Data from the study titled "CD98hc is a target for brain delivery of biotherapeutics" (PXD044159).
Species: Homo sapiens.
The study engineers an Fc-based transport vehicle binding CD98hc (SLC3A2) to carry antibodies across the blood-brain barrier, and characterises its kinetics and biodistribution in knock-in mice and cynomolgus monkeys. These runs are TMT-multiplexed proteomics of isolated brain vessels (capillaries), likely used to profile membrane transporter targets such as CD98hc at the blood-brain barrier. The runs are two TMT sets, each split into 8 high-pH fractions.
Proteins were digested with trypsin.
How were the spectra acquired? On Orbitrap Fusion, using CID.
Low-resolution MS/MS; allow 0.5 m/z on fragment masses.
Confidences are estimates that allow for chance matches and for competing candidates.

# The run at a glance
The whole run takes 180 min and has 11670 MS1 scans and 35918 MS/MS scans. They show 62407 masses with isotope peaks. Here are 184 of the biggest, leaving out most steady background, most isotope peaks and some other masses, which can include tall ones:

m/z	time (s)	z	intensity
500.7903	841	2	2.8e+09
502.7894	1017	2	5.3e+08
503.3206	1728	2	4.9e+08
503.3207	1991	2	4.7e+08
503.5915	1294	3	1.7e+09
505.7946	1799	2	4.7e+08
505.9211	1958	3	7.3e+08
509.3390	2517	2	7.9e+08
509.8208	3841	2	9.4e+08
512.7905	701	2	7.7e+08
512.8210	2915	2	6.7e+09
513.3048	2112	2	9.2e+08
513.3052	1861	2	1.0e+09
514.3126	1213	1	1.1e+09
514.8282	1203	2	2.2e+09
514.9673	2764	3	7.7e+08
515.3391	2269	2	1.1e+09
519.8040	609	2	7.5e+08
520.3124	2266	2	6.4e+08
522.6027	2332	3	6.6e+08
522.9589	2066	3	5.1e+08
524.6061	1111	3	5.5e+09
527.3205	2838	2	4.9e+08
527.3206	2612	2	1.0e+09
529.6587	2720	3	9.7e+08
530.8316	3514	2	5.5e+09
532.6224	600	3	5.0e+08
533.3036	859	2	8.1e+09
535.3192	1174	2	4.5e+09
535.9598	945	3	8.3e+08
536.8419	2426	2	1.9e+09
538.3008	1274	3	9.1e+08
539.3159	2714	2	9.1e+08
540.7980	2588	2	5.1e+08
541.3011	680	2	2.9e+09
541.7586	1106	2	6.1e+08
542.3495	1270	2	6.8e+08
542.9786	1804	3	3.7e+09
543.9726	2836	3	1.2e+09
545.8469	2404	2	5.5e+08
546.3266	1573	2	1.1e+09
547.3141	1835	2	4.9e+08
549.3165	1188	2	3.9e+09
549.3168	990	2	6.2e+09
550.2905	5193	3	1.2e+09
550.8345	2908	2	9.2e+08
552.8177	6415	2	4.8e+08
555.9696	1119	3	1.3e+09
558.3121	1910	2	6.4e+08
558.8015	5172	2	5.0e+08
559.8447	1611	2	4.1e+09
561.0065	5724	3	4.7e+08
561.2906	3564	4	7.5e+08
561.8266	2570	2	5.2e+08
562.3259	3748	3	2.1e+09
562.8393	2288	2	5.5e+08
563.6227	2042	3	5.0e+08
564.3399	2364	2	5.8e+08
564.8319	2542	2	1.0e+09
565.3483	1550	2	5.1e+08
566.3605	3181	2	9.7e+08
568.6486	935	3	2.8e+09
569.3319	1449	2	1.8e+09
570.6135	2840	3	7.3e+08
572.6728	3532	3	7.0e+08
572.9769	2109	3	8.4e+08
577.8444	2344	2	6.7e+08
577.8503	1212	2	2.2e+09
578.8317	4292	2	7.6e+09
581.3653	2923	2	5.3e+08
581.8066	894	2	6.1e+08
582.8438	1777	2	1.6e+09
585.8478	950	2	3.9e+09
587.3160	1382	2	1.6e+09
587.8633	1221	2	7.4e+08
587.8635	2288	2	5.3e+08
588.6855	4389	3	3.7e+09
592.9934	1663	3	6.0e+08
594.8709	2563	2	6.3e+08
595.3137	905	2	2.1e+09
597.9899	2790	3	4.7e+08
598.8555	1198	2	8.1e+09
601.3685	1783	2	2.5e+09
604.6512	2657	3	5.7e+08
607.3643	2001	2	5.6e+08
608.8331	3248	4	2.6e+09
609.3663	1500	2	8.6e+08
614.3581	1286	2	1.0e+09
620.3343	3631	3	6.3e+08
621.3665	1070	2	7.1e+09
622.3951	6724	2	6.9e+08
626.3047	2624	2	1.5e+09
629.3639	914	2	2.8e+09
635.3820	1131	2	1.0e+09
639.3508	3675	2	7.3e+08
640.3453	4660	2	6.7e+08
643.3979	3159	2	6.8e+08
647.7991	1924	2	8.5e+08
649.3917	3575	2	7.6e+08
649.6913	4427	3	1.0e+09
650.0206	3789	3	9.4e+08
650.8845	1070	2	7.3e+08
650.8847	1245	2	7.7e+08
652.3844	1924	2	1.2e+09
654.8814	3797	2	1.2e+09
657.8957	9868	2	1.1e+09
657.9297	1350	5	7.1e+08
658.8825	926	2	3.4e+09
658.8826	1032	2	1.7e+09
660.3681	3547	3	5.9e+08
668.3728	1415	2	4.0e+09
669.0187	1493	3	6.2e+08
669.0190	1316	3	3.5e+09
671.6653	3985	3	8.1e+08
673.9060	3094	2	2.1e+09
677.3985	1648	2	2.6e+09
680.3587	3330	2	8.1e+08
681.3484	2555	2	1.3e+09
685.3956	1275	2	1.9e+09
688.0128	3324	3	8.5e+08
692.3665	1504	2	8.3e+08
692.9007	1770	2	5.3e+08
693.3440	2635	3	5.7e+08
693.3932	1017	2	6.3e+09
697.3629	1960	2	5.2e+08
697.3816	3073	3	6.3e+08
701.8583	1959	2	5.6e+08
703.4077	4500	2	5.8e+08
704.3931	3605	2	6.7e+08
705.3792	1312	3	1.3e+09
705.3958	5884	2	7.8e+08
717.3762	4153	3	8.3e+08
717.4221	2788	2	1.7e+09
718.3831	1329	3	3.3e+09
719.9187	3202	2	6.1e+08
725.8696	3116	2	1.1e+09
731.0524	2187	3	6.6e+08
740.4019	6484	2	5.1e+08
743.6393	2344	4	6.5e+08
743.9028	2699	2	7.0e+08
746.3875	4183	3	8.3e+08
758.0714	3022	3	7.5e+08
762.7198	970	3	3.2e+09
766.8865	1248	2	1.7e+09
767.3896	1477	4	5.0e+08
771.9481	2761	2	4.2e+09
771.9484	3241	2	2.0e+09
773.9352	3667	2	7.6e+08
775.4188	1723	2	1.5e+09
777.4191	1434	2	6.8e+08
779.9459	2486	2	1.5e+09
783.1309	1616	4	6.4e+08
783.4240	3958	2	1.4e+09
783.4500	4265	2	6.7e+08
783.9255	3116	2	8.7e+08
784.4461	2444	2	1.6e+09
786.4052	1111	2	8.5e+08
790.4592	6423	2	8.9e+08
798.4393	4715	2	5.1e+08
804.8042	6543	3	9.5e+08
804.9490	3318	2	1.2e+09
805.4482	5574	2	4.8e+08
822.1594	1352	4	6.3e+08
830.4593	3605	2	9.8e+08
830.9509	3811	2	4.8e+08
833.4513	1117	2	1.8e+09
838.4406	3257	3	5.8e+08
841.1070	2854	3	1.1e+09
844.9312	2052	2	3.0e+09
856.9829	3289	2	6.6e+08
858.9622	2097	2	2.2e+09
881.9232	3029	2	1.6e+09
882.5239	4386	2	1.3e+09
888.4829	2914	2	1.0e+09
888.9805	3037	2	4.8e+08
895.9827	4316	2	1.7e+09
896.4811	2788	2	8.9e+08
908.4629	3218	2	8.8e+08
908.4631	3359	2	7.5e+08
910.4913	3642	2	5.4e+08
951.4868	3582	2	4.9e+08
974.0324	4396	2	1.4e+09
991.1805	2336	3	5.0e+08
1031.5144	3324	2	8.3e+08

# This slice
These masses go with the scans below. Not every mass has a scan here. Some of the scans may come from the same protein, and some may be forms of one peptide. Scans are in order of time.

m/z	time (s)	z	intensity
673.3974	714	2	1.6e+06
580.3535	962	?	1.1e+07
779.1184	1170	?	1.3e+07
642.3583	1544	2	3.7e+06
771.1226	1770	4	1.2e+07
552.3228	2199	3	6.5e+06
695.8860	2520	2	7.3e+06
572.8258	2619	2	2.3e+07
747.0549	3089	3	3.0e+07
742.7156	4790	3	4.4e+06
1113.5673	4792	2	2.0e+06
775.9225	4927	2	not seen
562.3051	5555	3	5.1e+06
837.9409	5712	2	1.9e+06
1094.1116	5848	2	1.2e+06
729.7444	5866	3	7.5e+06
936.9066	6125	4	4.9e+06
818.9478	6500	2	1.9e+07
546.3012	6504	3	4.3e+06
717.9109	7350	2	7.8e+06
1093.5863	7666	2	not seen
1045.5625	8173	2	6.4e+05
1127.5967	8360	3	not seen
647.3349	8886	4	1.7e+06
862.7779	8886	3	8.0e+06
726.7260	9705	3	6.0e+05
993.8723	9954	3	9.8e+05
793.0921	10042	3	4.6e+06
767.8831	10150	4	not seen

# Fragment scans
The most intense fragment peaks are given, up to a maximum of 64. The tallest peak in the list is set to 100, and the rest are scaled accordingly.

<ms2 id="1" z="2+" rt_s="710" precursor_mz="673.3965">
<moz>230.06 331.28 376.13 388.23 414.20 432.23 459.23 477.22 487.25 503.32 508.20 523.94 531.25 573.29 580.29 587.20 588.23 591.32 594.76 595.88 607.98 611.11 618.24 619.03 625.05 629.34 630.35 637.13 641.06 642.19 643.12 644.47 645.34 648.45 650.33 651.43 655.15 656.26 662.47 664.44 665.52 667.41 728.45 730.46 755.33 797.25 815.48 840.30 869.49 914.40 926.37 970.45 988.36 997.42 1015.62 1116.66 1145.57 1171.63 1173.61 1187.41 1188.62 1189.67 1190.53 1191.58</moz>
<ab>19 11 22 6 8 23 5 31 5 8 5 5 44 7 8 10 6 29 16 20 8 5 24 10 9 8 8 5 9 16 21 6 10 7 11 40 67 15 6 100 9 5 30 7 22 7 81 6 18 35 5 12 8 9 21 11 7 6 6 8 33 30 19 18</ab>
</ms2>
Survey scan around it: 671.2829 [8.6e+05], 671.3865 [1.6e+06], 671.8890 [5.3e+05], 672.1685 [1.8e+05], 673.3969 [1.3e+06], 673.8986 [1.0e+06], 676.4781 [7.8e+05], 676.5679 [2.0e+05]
What each peak is:
ion	m/z
b1	331.28
y1	376.13
b2-H2O	414.20
b2	432.23
y2-H2O	459.23
y2	477.22
a3	503.32
y7++	508.20
b3	531.25
y3-H2O	573.29
y3	591.32
b4	618.24
precursor-H2O++	664.44
y4	728.45
b5	755.33
y5-H2O	797.25
y5	815.48
b6	869.49
y6	914.40
b7	970.45
y7-H2O	997.42
y7	1015.62
Top hit: (+229.16)-TTVSHNTK(+229.16)
Certainty: 99%
From: NADH-cytochrome b5 reductase 1 (CYB5R1, Q9UHQ9)

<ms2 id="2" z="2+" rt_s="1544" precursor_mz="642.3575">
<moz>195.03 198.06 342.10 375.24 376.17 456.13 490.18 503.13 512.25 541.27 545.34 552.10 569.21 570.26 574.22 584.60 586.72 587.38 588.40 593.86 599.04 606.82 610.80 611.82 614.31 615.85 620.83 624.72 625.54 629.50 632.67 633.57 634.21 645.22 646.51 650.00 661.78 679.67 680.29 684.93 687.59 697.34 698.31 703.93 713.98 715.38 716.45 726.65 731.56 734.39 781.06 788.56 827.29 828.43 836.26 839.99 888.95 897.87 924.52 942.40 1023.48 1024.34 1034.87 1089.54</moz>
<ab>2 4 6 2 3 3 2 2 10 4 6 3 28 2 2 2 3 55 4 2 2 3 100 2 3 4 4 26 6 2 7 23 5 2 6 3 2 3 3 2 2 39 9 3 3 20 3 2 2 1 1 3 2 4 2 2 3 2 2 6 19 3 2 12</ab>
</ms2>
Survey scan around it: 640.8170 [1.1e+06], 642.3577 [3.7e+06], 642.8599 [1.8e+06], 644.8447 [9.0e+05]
What each peak is:
ion	m/z
b2	195.03
b3	342.10
y1	376.17
b4	456.13
a5	541.27
y7++	545.34
b5-NH3	552.10
b5	569.21
y3	587.38
y3 13C	588.40
precursor-H2O++	633.57
b6-NH3	680.29
b6	697.34
y4	715.38
y4 13C	716.45
y5	828.43
y6	942.40
y7	1089.54
Top hit: GHFNIQPNK(+229.16)
Certainty: 99%
From: NADH-cytochrome b5 reductase 1 (CYB5R1, Q9UHQ9)

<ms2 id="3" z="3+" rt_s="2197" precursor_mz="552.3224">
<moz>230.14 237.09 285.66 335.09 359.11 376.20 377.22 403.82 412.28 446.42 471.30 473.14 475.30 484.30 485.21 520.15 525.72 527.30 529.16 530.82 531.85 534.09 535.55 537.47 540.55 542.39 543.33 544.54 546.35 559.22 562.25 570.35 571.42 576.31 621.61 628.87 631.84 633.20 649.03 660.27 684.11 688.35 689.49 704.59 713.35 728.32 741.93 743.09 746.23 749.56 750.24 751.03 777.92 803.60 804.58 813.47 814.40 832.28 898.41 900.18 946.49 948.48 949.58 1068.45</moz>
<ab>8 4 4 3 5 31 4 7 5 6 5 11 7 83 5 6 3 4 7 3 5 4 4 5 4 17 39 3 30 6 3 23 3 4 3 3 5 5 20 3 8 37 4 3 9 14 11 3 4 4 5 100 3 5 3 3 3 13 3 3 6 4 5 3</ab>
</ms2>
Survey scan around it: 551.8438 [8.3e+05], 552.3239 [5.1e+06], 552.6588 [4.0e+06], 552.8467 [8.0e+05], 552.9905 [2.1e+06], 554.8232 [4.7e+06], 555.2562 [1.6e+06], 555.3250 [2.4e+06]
What each peak is:
ion	m/z
b1	359.11
y1	376.20
y1 13C	377.22
y5++	412.28
y2	473.14
y7++	484.30
b8++	543.33
precursor-H2O+++	546.35
b3	559.22
y3	570.35
y3 13C	571.42
y10++	649.03
b4	688.35
b4 13C	689.49
b6	832.28
Top hit: (+229.16)-ESLEGSPRPPK(+229.16)
Certainty: 99%
From: Adipocyte enhancer-binding protein 1 (AEBP1, Q8IUX7)

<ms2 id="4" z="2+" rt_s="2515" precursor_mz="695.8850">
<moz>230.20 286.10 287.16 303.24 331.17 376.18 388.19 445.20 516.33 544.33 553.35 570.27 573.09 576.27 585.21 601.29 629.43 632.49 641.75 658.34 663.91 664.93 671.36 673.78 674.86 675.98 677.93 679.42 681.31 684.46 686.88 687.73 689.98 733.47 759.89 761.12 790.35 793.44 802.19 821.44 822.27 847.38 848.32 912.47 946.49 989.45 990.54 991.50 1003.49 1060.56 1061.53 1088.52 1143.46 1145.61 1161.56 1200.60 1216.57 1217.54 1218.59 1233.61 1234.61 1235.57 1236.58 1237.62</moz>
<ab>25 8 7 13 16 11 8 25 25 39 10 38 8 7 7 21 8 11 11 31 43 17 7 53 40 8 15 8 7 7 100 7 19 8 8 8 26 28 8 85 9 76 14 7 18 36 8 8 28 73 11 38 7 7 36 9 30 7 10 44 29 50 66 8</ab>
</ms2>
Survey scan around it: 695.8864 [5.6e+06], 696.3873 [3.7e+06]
What each peak is:
ion	m/z
y3-NH3	286.10
a1 or y3	303.24
b1	331.17
b2	388.19
b3	445.20
a4	516.33
b4	544.33
y6-NH3	553.35
y6	570.27
b5	601.29
b6	658.34
precursor-H2O++	686.88
y7	733.47
y8	790.35
b7	821.44
b7 13C	822.27
y9	847.38
y9 13C	848.32
y10	946.49
b9	989.45
b9 13C	990.54
y11	1003.49
y12	1060.56
y12 13C	1061.53
b10	1088.52
b11	1145.61
b12	1216.57
b12 13C	1217.54
Top hit: (+229.16)-TGGVGGYPAVGAR
Certainty: 99%
From: Rabphilin-3A (RPH3A, Q9Y2J0)

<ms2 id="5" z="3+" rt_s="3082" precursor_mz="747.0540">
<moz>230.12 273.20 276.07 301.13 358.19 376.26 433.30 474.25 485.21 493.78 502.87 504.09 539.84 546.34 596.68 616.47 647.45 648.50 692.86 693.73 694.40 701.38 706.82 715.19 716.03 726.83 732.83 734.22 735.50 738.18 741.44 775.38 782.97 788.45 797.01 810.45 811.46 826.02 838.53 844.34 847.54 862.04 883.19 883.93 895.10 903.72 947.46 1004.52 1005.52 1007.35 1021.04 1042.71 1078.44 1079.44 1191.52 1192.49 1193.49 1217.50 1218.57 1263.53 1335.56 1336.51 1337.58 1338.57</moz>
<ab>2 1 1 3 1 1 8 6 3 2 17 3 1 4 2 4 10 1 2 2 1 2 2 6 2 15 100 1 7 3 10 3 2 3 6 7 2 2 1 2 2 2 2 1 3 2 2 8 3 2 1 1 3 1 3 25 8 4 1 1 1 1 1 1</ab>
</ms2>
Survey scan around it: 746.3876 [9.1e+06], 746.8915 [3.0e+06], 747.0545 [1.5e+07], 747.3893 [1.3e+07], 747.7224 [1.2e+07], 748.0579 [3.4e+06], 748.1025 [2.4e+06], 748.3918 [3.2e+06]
What each peak is:
ion	m/z
y2	433.30
b2	474.25
y7++	502.87
y3	546.34
y4	647.45
y4 13C	648.50
b11++	715.19
precursor-H2O+++	741.44
b12++	797.01
y5	810.45
y5 13C	811.46
b6	844.34
b13++	847.54
b14-H2O++	895.10
y7	1004.52
y7 13C	1005.52
b8	1078.44
b8 13C	1079.44
b9-H2O	1217.50
Top hit: (+229.16)-EDAANNYAR(+0.98)GHYTIGK(+229.16)
Certainty: 90%
From: Tubulin alpha-1A chain (TUBA1A, Q71U36) (or a close relative)

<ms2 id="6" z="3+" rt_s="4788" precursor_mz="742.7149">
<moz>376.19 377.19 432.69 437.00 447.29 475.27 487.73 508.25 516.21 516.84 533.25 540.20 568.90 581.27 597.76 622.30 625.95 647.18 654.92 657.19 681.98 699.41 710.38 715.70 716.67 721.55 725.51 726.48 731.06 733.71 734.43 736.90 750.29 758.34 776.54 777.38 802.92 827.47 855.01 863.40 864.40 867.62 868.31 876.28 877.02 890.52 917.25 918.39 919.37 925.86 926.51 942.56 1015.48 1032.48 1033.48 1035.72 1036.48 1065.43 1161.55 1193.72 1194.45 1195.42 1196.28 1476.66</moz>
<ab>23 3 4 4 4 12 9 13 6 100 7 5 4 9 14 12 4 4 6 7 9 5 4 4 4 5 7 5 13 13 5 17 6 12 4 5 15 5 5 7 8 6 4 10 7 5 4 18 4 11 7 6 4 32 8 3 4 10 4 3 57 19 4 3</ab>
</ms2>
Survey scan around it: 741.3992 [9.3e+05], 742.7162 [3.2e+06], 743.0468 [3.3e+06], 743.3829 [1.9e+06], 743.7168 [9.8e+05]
What each peak is:
ion	m/z
y1	376.19
y1 13C	377.19
y5++	432.69
y2	475.27
y7-NH3++ or y7-H2O++	508.25
y7++	516.84
b7++	533.25
y8++	581.27
b8++	597.76
y3	622.30
y9++	654.92
b10++	681.98
precursor-H2O+++	736.90
y4	750.29
b5	758.34
b12++	802.92
y12++	827.47
y5	864.40
b13++	876.28
b6	918.39
b6 13C	919.37
y7-NH3	1015.48
y7	1032.48
y7 13C	1033.48
b7	1065.43
y8	1161.55
b8	1194.45
b8 13C	1195.42
b11	1476.66
Top hit: (+229.16)-EITNAC(+57.02)FEPANQM(+15.99)VK(+229.16)
Certainty: 99%
From: Tubulin alpha-1A chain (TUBA1A, Q71U36) (or a close relative)

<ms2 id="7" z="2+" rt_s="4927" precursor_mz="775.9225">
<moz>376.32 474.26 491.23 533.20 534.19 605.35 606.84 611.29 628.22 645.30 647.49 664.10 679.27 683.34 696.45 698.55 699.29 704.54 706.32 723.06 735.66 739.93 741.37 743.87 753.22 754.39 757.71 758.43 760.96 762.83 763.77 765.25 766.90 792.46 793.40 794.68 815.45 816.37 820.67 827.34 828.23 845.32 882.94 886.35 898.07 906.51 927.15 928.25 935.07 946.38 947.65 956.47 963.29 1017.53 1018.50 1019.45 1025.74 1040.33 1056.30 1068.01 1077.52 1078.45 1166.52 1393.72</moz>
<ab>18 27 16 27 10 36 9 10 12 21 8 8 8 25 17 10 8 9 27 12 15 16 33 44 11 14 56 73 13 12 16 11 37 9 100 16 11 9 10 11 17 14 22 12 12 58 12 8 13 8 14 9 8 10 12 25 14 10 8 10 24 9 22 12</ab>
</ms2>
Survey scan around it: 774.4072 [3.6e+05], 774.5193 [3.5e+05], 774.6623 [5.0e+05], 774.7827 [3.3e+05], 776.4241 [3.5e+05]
What each peak is:
ion	m/z
y1	376.32
y2-NH3	474.26
y2	491.23
y3	605.35
b6-NH3	628.22
b6	645.30
y10++	683.34
y4	706.32
b7-NH3	741.37
b7	758.43
precursor-H2O++	766.90
y5	793.40
b8-H2O	827.34
b8	845.32
y6	906.51
b9	946.38
y7	1019.45
y8	1166.52
Top hit: NAAQFLLSTNDK(+229.16)
Certainty: 99%
From: Serine/threonine-protein phosphatase 2A 55 kDa regulatory subunit B alpha isoform (PPP2R2A, P63151)

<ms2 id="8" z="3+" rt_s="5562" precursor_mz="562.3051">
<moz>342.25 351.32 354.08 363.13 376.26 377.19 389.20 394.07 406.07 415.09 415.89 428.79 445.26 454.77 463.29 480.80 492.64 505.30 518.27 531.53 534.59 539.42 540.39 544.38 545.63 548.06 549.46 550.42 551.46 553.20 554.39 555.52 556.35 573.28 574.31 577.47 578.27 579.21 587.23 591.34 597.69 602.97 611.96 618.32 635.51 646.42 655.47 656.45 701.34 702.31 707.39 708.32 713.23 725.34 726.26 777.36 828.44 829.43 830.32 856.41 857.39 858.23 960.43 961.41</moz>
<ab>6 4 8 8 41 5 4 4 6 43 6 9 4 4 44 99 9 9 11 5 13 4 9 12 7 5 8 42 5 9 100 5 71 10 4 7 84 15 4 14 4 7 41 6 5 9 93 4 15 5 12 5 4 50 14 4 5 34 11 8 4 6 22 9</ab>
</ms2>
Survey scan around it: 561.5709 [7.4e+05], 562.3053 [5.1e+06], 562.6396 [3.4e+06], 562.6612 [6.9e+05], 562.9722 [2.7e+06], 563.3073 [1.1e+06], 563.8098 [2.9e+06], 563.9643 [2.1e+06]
What each peak is:
ion	m/z
y4++	363.13
y1	376.26
y1 13C	377.19
b5++	415.09
y5++	428.79
y2-H2O	445.26
y2	463.29
b6++	480.80
y6++	492.64
b7++	554.39
precursor-H2O+++	556.35
b3	573.28
b3 13C	574.31
y3	578.27
y3 13C	579.21
b8++	611.96
b9-H2O++	646.42
b9++	655.47
b4	701.34
b4 13C	702.31
y4-H2O	707.39
y4	725.34
y4 13C	726.26
b5	829.43
b5 13C	830.32
y5	856.41
y5 13C	857.39
b6	960.43
b6 13C	961.41
Top hit: (+229.16)-ELTQQMFDSK(+229.16)
Certainty: 99%
From: Tubulin beta-2A chain (TUBB2A, Q13885) (or a close relative)

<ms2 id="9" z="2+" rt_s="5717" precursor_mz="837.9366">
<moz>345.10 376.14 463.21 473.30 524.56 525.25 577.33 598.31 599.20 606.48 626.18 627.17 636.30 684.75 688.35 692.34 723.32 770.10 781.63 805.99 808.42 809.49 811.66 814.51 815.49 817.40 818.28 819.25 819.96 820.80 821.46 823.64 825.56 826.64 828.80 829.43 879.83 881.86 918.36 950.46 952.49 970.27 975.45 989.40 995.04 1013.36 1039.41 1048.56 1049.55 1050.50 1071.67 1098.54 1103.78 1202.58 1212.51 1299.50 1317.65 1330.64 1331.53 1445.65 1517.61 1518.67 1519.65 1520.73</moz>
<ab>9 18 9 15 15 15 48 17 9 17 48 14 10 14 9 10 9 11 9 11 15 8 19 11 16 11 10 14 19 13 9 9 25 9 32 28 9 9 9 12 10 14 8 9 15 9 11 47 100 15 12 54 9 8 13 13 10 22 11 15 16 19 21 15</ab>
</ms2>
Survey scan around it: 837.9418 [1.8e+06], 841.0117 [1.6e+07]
What each peak is:
ion	m/z
b1	345.10
y1	376.14
y2	463.21
b3	473.30
y3	577.33
b4	636.30
y4	692.34
b5	723.32
a6	808.42
y5-H2O	821.46
precursor-H2O++	828.80
y6	952.49
y7	1039.41
b8	1098.54
y8	1202.58
b9	1212.51
b10	1299.50
y10	1330.64
y10 13C	1331.53
Top hit: (+229.16)-DGAYSLFDNSK(+229.16)
Certainty: 99%
From: Mediator of RNA polymerase II transcription subunit 14 (MED14, O60244)

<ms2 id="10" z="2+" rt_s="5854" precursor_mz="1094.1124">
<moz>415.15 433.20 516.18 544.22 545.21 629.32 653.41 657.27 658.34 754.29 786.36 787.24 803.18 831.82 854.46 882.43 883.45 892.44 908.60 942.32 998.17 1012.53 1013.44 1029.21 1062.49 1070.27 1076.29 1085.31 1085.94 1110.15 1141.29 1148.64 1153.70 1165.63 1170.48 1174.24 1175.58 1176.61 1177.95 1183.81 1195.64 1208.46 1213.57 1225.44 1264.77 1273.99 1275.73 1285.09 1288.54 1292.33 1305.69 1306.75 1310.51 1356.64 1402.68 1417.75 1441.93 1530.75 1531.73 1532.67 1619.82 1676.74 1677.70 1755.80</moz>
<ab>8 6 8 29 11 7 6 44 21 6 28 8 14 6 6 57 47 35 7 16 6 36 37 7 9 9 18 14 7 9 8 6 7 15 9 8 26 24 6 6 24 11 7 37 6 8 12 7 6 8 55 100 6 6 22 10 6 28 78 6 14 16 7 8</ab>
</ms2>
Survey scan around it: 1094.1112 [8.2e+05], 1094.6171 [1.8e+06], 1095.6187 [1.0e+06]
What each peak is:
ion	m/z
b2	415.15
y2	433.20
a3	516.18
b3	544.22
b3 13C	545.21
a4	629.32
y11++	653.41
b4	657.27
b4 13C	658.34
b5	754.29
y6	786.36
y6 13C	787.24
a6	854.46
b6	882.43
y8	1012.53
precursor-H2O++	1085.31
b9	1175.58
b9 13C	1176.61
y11-NH3	1288.54
y11	1305.69
y13	1530.75
y15-NH3	1755.80
Top hit: (+229.16)-ANELPQPPVPEPANAGK(+229.16)
Certainty: 99%
From: General transcription factor II-I (GTF2I, P78347)

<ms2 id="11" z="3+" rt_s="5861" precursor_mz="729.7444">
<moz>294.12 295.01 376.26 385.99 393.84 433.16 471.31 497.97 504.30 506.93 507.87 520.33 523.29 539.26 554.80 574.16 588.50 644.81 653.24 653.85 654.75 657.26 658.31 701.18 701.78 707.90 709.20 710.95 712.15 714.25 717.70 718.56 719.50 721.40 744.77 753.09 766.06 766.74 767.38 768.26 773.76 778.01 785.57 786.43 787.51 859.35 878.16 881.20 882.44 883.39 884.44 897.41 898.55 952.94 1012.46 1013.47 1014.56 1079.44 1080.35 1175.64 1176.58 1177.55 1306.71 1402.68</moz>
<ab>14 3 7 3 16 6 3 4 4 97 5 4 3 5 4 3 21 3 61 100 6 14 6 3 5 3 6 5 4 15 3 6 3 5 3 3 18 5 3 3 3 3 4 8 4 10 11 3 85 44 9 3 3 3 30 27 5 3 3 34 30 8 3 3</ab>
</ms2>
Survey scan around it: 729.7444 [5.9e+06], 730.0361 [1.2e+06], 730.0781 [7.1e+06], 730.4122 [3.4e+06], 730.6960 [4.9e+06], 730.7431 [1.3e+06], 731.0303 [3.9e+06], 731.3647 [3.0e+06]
Same neutral mass as scan 10, in a different charge state and at about the same time. The peaks in common include that scan's b4, b6, b9, y2, y6, y8 and y11++.
What each peak is:
ion	m/z
y1	376.26
y6++	393.84
y2	433.16
y3	504.30
y8++	506.93
b9++	588.50
y11++	653.85
b4	657.26
b4 13C	658.31
y13++	766.06
b13++	785.57
y6	786.43
y6 13C	787.51
b15++ or y15-H2O++	878.16
b6	882.44
b6 13C	883.39
y8	1012.46
b9	1175.64
b9 13C	1176.58
Top hit: (+229.16)-ANELPQPPVPEPANAGK(+229.16)
Certainty: 99%
From: General transcription factor II-I (GTF2I, P78347)

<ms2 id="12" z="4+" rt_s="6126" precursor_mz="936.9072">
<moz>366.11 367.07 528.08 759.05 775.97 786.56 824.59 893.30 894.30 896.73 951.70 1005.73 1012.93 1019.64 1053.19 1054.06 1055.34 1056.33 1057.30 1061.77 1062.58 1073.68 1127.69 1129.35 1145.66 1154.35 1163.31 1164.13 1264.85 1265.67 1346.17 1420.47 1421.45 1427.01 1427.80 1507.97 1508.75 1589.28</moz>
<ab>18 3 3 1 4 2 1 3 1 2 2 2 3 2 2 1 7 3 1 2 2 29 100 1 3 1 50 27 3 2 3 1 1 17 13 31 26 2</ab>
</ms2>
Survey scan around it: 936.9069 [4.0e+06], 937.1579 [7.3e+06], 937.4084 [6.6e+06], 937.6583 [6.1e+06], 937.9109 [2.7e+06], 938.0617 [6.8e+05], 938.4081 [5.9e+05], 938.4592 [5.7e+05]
What each peak is: no assignments
Top hit: unknown

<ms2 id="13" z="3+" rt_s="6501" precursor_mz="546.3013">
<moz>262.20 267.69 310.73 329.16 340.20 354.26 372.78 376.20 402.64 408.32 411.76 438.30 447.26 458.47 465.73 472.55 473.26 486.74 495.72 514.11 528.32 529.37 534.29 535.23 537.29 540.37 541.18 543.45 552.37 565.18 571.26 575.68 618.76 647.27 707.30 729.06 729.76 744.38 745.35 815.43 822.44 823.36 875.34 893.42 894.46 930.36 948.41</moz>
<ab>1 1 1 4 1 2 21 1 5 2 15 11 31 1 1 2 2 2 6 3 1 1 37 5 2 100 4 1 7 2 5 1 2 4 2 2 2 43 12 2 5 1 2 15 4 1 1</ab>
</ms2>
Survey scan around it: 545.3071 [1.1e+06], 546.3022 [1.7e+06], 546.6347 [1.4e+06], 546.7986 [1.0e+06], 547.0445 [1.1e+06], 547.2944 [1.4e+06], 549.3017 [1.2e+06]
What each peak is:
ion	m/z
b1	329.16
y6++	372.78
b6++	411.76
b7-H2O++	438.30
b7++	447.26
b8++	495.72
y4	534.29
y4 13C	535.23
precursor-H2O+++	540.37
b9++	552.37
y5	647.27
y6	744.38
y6 13C	745.35
y7	815.43
b6	822.44
b6 13C	823.36
b7	893.42
b7 13C	894.46
Top hit: (+229.16)-VPPPSDAPLPFDR
Certainty: 99%
From: Complement C1q tumor necrosis factor-related protein 5 (C1QTNF5, Q9BXJ0)

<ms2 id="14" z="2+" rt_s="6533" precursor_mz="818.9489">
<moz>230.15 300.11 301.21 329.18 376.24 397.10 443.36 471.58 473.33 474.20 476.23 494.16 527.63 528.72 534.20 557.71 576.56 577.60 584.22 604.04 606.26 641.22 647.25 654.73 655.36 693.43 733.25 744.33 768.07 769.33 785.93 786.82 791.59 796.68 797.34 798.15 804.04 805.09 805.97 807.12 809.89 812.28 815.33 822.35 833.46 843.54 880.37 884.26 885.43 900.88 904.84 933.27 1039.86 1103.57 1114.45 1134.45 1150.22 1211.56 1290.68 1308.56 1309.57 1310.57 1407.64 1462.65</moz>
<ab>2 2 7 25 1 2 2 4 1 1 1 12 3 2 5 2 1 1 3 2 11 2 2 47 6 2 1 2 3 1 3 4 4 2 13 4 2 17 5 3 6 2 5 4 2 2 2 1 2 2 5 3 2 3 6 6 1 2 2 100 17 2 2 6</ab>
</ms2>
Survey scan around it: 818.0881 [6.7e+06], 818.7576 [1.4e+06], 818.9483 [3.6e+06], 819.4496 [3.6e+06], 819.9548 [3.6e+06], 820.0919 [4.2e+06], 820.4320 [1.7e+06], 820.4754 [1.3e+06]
The same neutral mass as scan 13, at another charge. The peaks in common include scan 13's b1, b6, y4, y5, y6 and y7.
What each peak is:
ion	m/z
a1	301.21
b1	329.18
y4	534.20
y10++	557.71
y11++	606.26
y5	647.25
y12++	654.73
y6	744.33
y7-H2O	797.34
y7-H2O 13C	798.15
precursor-H2O++	809.89
y7	815.33
b6	822.35
b9	1103.57
y10	1114.45
y11	1211.56
y12	1308.56
y12 13C	1309.57
b12	1462.65
Top hit: (+229.16)-VPPPSDAPLPFDR
Certainty: 99%
From: Complement C1q tumor necrosis factor-related protein 5 (C1QTNF5, Q9BXJ0)

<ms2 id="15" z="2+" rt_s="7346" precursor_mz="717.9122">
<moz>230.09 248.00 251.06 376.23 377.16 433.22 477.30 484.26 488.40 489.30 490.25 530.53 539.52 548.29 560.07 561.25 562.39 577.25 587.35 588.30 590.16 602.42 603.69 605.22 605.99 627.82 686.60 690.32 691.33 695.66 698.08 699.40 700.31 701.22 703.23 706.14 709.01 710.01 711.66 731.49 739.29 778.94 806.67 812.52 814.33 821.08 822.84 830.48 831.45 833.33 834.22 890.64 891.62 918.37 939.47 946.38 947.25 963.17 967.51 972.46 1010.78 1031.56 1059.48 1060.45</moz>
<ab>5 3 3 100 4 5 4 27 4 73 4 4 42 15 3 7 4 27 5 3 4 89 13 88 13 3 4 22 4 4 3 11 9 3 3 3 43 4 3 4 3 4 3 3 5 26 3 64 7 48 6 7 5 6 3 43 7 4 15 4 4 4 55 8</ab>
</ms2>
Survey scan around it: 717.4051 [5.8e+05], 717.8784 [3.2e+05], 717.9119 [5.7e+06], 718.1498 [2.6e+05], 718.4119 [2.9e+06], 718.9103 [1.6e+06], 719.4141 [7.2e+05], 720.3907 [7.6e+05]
What each peak is: no assignments
Top hit: no peptide assigned

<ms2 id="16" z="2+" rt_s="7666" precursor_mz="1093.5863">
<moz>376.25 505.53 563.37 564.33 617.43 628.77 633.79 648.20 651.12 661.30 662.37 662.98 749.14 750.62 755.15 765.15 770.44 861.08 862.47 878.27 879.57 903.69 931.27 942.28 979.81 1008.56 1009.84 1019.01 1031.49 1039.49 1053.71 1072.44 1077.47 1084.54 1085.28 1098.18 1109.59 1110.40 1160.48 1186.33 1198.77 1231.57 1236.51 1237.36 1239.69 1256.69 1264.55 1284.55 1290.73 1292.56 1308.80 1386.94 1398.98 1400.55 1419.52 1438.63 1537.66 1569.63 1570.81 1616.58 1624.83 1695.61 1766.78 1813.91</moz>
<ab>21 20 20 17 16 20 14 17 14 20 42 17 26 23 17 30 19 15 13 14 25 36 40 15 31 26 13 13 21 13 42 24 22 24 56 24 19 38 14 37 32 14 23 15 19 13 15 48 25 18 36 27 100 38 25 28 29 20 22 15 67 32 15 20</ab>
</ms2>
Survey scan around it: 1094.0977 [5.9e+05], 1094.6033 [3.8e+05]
What each peak is:
ion	m/z
y1	376.25
y2	505.53
b6	563.37
y5-NH3	862.47
y5	879.57
y6	1008.56
b11	1077.47
precursor-H2O++	1084.54
y7	1109.59
b12-H2O	1160.48
b13-NH3 or y9-H2O	1290.73
y9	1308.80
Top hit: AHVLAASVEQATENFLEK(+229.16)
Certainty: 99%
From: Catenin alpha-1 (CTNNA1, P35221)

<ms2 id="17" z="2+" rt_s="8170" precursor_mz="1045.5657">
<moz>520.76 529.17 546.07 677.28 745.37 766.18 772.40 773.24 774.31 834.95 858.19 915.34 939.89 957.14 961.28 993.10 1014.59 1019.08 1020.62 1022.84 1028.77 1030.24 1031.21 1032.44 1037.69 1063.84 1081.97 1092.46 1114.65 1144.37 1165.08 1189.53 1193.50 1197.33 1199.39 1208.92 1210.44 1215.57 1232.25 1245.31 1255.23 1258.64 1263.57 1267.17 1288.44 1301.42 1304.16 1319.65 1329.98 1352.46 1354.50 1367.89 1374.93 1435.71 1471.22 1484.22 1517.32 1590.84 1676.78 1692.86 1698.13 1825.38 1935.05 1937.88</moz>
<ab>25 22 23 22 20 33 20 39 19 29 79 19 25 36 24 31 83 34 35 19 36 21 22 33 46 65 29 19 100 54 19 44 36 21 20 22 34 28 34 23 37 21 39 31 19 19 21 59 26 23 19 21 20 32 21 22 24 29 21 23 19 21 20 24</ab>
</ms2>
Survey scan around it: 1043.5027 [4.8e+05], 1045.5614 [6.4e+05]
What each peak is: no assignments
Top hit: no reliable match

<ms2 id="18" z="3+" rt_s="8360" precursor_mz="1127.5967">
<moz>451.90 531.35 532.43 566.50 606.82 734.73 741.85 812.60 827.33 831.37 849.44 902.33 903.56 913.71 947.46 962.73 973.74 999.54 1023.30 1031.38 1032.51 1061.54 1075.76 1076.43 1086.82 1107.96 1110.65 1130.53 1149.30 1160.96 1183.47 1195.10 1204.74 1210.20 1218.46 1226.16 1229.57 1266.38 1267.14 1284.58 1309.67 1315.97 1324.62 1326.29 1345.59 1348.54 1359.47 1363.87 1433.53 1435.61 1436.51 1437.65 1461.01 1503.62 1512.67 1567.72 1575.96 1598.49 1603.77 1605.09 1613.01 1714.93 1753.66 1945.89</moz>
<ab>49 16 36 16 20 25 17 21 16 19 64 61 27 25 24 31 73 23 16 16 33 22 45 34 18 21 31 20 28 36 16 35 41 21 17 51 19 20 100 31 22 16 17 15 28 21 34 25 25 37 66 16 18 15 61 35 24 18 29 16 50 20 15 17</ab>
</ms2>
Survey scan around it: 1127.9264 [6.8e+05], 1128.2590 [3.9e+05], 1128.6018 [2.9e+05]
What each peak is:
ion	m/z
y6++	451.90
b7++	531.35
y2	532.43
b5-H2O	831.37
b5	849.44
y6	902.33
y16++	973.74
y7	1031.38
b7	1061.54
y8	1130.53
y20++	1160.96
y21++	1210.20
b9-NH3	1218.46
y22++	1267.14
y23++	1324.62
y10	1345.59
b10	1348.54
b11	1435.61
y26++	1512.67
b14-H2O	1714.93
y16	1945.89
Top hit: (+229.16)-QNYVDLVSSLSPSLESSSQVEPGTDRK(+229.16)
Certainty: 99%
From: Enoyl-CoA delta isomerase 2 (ECI2, O75521)

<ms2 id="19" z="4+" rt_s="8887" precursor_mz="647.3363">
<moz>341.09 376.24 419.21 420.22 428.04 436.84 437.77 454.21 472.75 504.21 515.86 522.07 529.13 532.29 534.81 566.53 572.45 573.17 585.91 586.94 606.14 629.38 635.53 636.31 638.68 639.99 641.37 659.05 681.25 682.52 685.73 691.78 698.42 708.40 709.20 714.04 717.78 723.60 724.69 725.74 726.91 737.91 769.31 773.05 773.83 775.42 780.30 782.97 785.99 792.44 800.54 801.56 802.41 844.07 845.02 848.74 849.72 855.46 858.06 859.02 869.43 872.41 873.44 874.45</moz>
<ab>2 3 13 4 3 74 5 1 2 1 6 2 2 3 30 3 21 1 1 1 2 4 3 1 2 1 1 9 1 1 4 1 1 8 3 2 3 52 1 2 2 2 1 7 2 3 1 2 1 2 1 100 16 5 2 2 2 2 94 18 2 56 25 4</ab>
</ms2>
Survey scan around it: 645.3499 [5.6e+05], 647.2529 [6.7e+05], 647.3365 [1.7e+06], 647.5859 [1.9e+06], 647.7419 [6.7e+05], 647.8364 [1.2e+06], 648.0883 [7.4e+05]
What each peak is:
ion	m/z
y3	419.21
y3 13C	420.22
y7++	436.84
y4	532.29
b9++	659.05
b11++	773.05
y6	775.42
b12++	801.56
b13++	858.06
y7	872.41
y7 13C	873.44
Top hit: (+229.16)-FEAHPNDLYVEGLPENIPFR
Certainty: 99%
From: General transcription factor II-I (GTF2I, P78347)

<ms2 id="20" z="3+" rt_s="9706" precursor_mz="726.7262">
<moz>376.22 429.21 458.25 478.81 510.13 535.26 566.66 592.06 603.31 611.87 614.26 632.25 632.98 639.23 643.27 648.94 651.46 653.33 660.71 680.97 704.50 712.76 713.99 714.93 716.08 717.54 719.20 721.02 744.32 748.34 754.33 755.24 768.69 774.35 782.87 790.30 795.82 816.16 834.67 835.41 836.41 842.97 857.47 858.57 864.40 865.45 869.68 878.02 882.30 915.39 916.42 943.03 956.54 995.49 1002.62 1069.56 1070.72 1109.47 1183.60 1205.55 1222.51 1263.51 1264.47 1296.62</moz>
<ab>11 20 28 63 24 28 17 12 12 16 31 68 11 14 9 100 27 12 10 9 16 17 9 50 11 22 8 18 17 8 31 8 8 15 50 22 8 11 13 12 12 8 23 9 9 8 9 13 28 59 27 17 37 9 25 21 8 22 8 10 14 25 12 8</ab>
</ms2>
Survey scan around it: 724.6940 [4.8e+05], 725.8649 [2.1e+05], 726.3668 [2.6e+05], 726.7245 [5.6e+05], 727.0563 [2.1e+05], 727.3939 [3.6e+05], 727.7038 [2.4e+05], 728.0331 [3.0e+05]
What each peak is:
ion	m/z
b7++	478.81
y4	510.13
b8++	535.26
y10++	611.87
y5	639.23
b10++	648.94
precursor-H2O+++	721.02
b5	744.32
y6	754.33
y6 13C	755.24
b13++	835.41
b6	857.47
b6 13C	858.57
y7	882.30
b15-H2O++	943.03
b7	956.54
y8	995.49
b16++	1002.62
b8	1069.56
b8 13C	1070.72
y9	1109.47
b9	1183.60
y10-NH3	1205.55
y10	1222.51
Top hit: (+229.16)-LTADNLVLNLQDESFTR
Certainty: 99%
From: Prohibitin-2 (PHB2, Q99623)

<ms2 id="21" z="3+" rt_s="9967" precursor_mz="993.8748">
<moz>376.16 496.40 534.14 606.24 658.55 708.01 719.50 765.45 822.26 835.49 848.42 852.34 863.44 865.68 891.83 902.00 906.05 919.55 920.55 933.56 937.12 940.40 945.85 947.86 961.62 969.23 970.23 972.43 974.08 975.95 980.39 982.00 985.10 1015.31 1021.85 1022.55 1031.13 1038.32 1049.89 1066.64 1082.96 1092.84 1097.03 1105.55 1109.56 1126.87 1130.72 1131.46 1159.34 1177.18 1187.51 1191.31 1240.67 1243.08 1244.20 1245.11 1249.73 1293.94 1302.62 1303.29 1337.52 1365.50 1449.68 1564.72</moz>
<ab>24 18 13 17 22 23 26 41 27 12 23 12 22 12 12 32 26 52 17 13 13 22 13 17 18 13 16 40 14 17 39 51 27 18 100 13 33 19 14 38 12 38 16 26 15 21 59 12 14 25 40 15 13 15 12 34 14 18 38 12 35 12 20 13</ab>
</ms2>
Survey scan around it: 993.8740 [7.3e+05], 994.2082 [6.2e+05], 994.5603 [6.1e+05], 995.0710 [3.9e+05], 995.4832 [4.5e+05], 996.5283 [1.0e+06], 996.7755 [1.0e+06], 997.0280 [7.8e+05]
What each peak is:
ion	m/z
y1	376.16
b7++	496.40
y3	606.24
b10++	658.55
b11++	708.01
y4	719.50
b12++	765.45
b13++	822.26
a6	835.49
y5	848.42
b6	863.44
b14++	902.00
y6	919.55
y6 13C	920.55
y15++	945.85
y8	1105.55
b19++	1130.72
b20++	1187.51
b21++	1245.11
b22++	1302.62
y11	1449.68
y12	1564.72
Top hit: (+229.16)-IVNGHLQPNLVDLC(+57.02)ASVAELDDK(+229.16) picked at isotope +1
Certainty: 70%
From: Nuclear pore complex protein Nup93 (NUP93, Q8N1F7), if the peptide is right

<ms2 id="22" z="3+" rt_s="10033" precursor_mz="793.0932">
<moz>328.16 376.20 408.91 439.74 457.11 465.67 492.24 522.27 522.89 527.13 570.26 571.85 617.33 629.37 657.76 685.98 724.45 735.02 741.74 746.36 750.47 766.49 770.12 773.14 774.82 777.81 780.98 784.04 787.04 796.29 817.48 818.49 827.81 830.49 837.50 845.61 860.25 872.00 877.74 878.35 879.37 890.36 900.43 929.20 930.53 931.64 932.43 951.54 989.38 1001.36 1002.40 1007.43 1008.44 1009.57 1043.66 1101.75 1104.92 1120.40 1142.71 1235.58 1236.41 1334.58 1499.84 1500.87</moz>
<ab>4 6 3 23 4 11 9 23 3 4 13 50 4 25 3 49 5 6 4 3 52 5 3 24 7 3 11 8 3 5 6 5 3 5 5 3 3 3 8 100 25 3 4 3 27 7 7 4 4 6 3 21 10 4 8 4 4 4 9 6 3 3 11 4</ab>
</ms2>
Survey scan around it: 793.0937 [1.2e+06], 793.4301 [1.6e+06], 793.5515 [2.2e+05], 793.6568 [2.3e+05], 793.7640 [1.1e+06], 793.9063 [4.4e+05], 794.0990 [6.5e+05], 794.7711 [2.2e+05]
What each peak is:
ion	m/z
y8++	439.74
b6++	465.67
b2	492.24
b7++	522.27
b8++	571.85
b9++	629.37
b10++	685.98
b4	746.36
b11++	750.47
y14++	780.98
b5	817.48
b14++	877.74
y8	878.35
y8 13C	879.37
b6	930.53
b6 13C	931.64
b15++	951.54
y9-H2O	989.38
y9	1007.43
y9 13C	1008.44
b7	1043.66
y10	1120.40
b8	1142.71
y11	1235.58
y11 13C	1236.41
y12	1334.58
b11	1499.84
b11 13C	1500.87
Top hit: (+229.16)-YVPR(+0.98)AILVDLEPGTM(+15.99)DSVR
Certainty: 50%
Could also be: (+229.16)-YVPR(+0.98)AILVDLEP(+15.99)GTMDSVR 40%
From: Tubulin beta-2A chain (TUBB2A, Q13885) (or a close relative)

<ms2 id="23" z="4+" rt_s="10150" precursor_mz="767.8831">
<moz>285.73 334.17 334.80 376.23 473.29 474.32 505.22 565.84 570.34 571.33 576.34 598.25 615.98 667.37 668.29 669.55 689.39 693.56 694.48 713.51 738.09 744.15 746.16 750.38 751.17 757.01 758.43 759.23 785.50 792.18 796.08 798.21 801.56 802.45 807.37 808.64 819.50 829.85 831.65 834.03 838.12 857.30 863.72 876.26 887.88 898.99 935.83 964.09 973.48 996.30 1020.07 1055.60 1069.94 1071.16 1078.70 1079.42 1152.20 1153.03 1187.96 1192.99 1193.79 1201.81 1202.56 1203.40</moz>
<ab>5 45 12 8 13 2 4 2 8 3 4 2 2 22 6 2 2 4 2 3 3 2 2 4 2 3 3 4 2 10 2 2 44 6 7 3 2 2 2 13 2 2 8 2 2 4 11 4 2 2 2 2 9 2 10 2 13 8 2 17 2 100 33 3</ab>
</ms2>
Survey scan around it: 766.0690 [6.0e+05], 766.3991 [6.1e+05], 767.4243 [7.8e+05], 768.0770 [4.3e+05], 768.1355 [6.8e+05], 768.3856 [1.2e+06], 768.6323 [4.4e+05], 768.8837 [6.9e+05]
What each peak is:
ion	m/z
y3++	285.73
a3	334.17
y1	376.23
y2	473.29
y2 13C	474.32
y3	570.34
y8++	576.34
y4	667.37
y4 13C	668.29
b13++	829.85
y21+++	935.83
b17-NH3++ or b17-H2O++	1069.94
b17++	1078.70
b18++	1152.20
b19-NH3++ or b19-H2O++	1192.99
b19++	1201.81
Top hit: TYPVQEYFLEDC(+57.02)IQMTHFVPPPK(+229.16)
Certainty: 90%
From: ATP-dependent RNA helicase A (DHX9, Q08211)

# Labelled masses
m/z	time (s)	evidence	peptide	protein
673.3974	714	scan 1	(+229.16)-TTVSHNTK(+229.16)	CYB5R1
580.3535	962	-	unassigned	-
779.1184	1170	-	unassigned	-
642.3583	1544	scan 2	GHFNIQPNK(+229.16)	CYB5R1
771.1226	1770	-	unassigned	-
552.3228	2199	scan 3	(+229.16)-ESLEGSPRPPK(+229.16)	AEBP1
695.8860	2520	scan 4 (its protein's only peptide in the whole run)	(+229.16)-TGGVGGYPAVGAR	RPH3A (rests on one peptide)
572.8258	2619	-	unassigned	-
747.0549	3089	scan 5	(+229.16)-EDAANNYAR(+0.98)GHYTIGK(+229.16)	TUBA1A (or a close relative)
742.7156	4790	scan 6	(+229.16)-EITNAC(+57.02)FEPANQM(+15.99)VK(+229.16)	TUBA1A (or a close relative)
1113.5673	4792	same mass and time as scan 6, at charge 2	(+229.16)-EITNAC(+57.02)FEPANQM(+15.99)VK(+229.16)	TUBA1A (or a close relative)
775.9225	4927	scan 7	NAAQFLLSTNDK(+229.16)	PPP2R2A
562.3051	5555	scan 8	(+229.16)-ELTQQMFDSK(+229.16)	TUBB2A (or a close relative)
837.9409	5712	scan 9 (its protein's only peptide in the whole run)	(+229.16)-DGAYSLFDNSK(+229.16)	MED14 (rests on one peptide)
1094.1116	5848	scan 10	(+229.16)-ANELPQPPVPEPANAGK(+229.16)	GTF2I
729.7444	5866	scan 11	(+229.16)-ANELPQPPVPEPANAGK(+229.16)	GTF2I
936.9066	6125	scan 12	unassigned	-
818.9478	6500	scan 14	(+229.16)-VPPPSDAPLPFDR	C1QTNF5
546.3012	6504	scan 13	(+229.16)-VPPPSDAPLPFDR	C1QTNF5
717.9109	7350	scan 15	unassigned	-
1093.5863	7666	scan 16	AHVLAASVEQATENFLEK(+229.16)	CTNNA1
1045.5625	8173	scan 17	unassigned	-
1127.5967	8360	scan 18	(+229.16)-QNYVDLVSSLSPSLESSSQVEPGTDRK(+229.16)	ECI2
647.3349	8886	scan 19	(+229.16)-FEAHPNDLYVEGLPENIPFR	GTF2I
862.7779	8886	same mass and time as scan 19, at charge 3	(+229.16)-FEAHPNDLYVEGLPENIPFR	GTF2I
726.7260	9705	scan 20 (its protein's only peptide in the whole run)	(+229.16)-LTADNLVLNLQDESFTR	PHB2 (rests on one peptide)
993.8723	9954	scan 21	(+229.16)-IVNGHLQPNLVDLC(+57.02)ASVAELDDK(+229.16) picked at isotope +1 (uncertain)	NUP93, if the peptide is right
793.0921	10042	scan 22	(+229.16)-YVPR(+0.98)AILVDLEPGTM(+15.99)DSVR (site uncertain)	TUBB2A (or a close relative)
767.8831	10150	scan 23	TYPVQEYFLEDC(+57.02)IQMTHFVPPPK(+229.16)	DHX9

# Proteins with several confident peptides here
- Scans 1 and 2: 2 peptides of NADH-cytochrome b5 reductase 1 (CYB5R1, Q9UHQ9). These scans cover residues 55-62 and 159-167 of its 305 residues.
- Scans 5 and 6: 2 peptides of Tubulin alpha-1A chain (TUBA1A, Q71U36). These scans cover residues 97-112 and 290-304 of its 451 residues. Each could also come from a close relative.
- Scans 8 and 22: 2 peptides of Tubulin beta-2A chain (TUBB2A, Q13885). These scans cover residues 59-77 and 288-297 of its 445 residues. Each could also come from a close relative.
- Scans 10, 11 and 19: 2 peptides of General transcription factor II-I (GTF2I, P78347). These scans cover residues 327-343 and 495-514 of its 998 residues.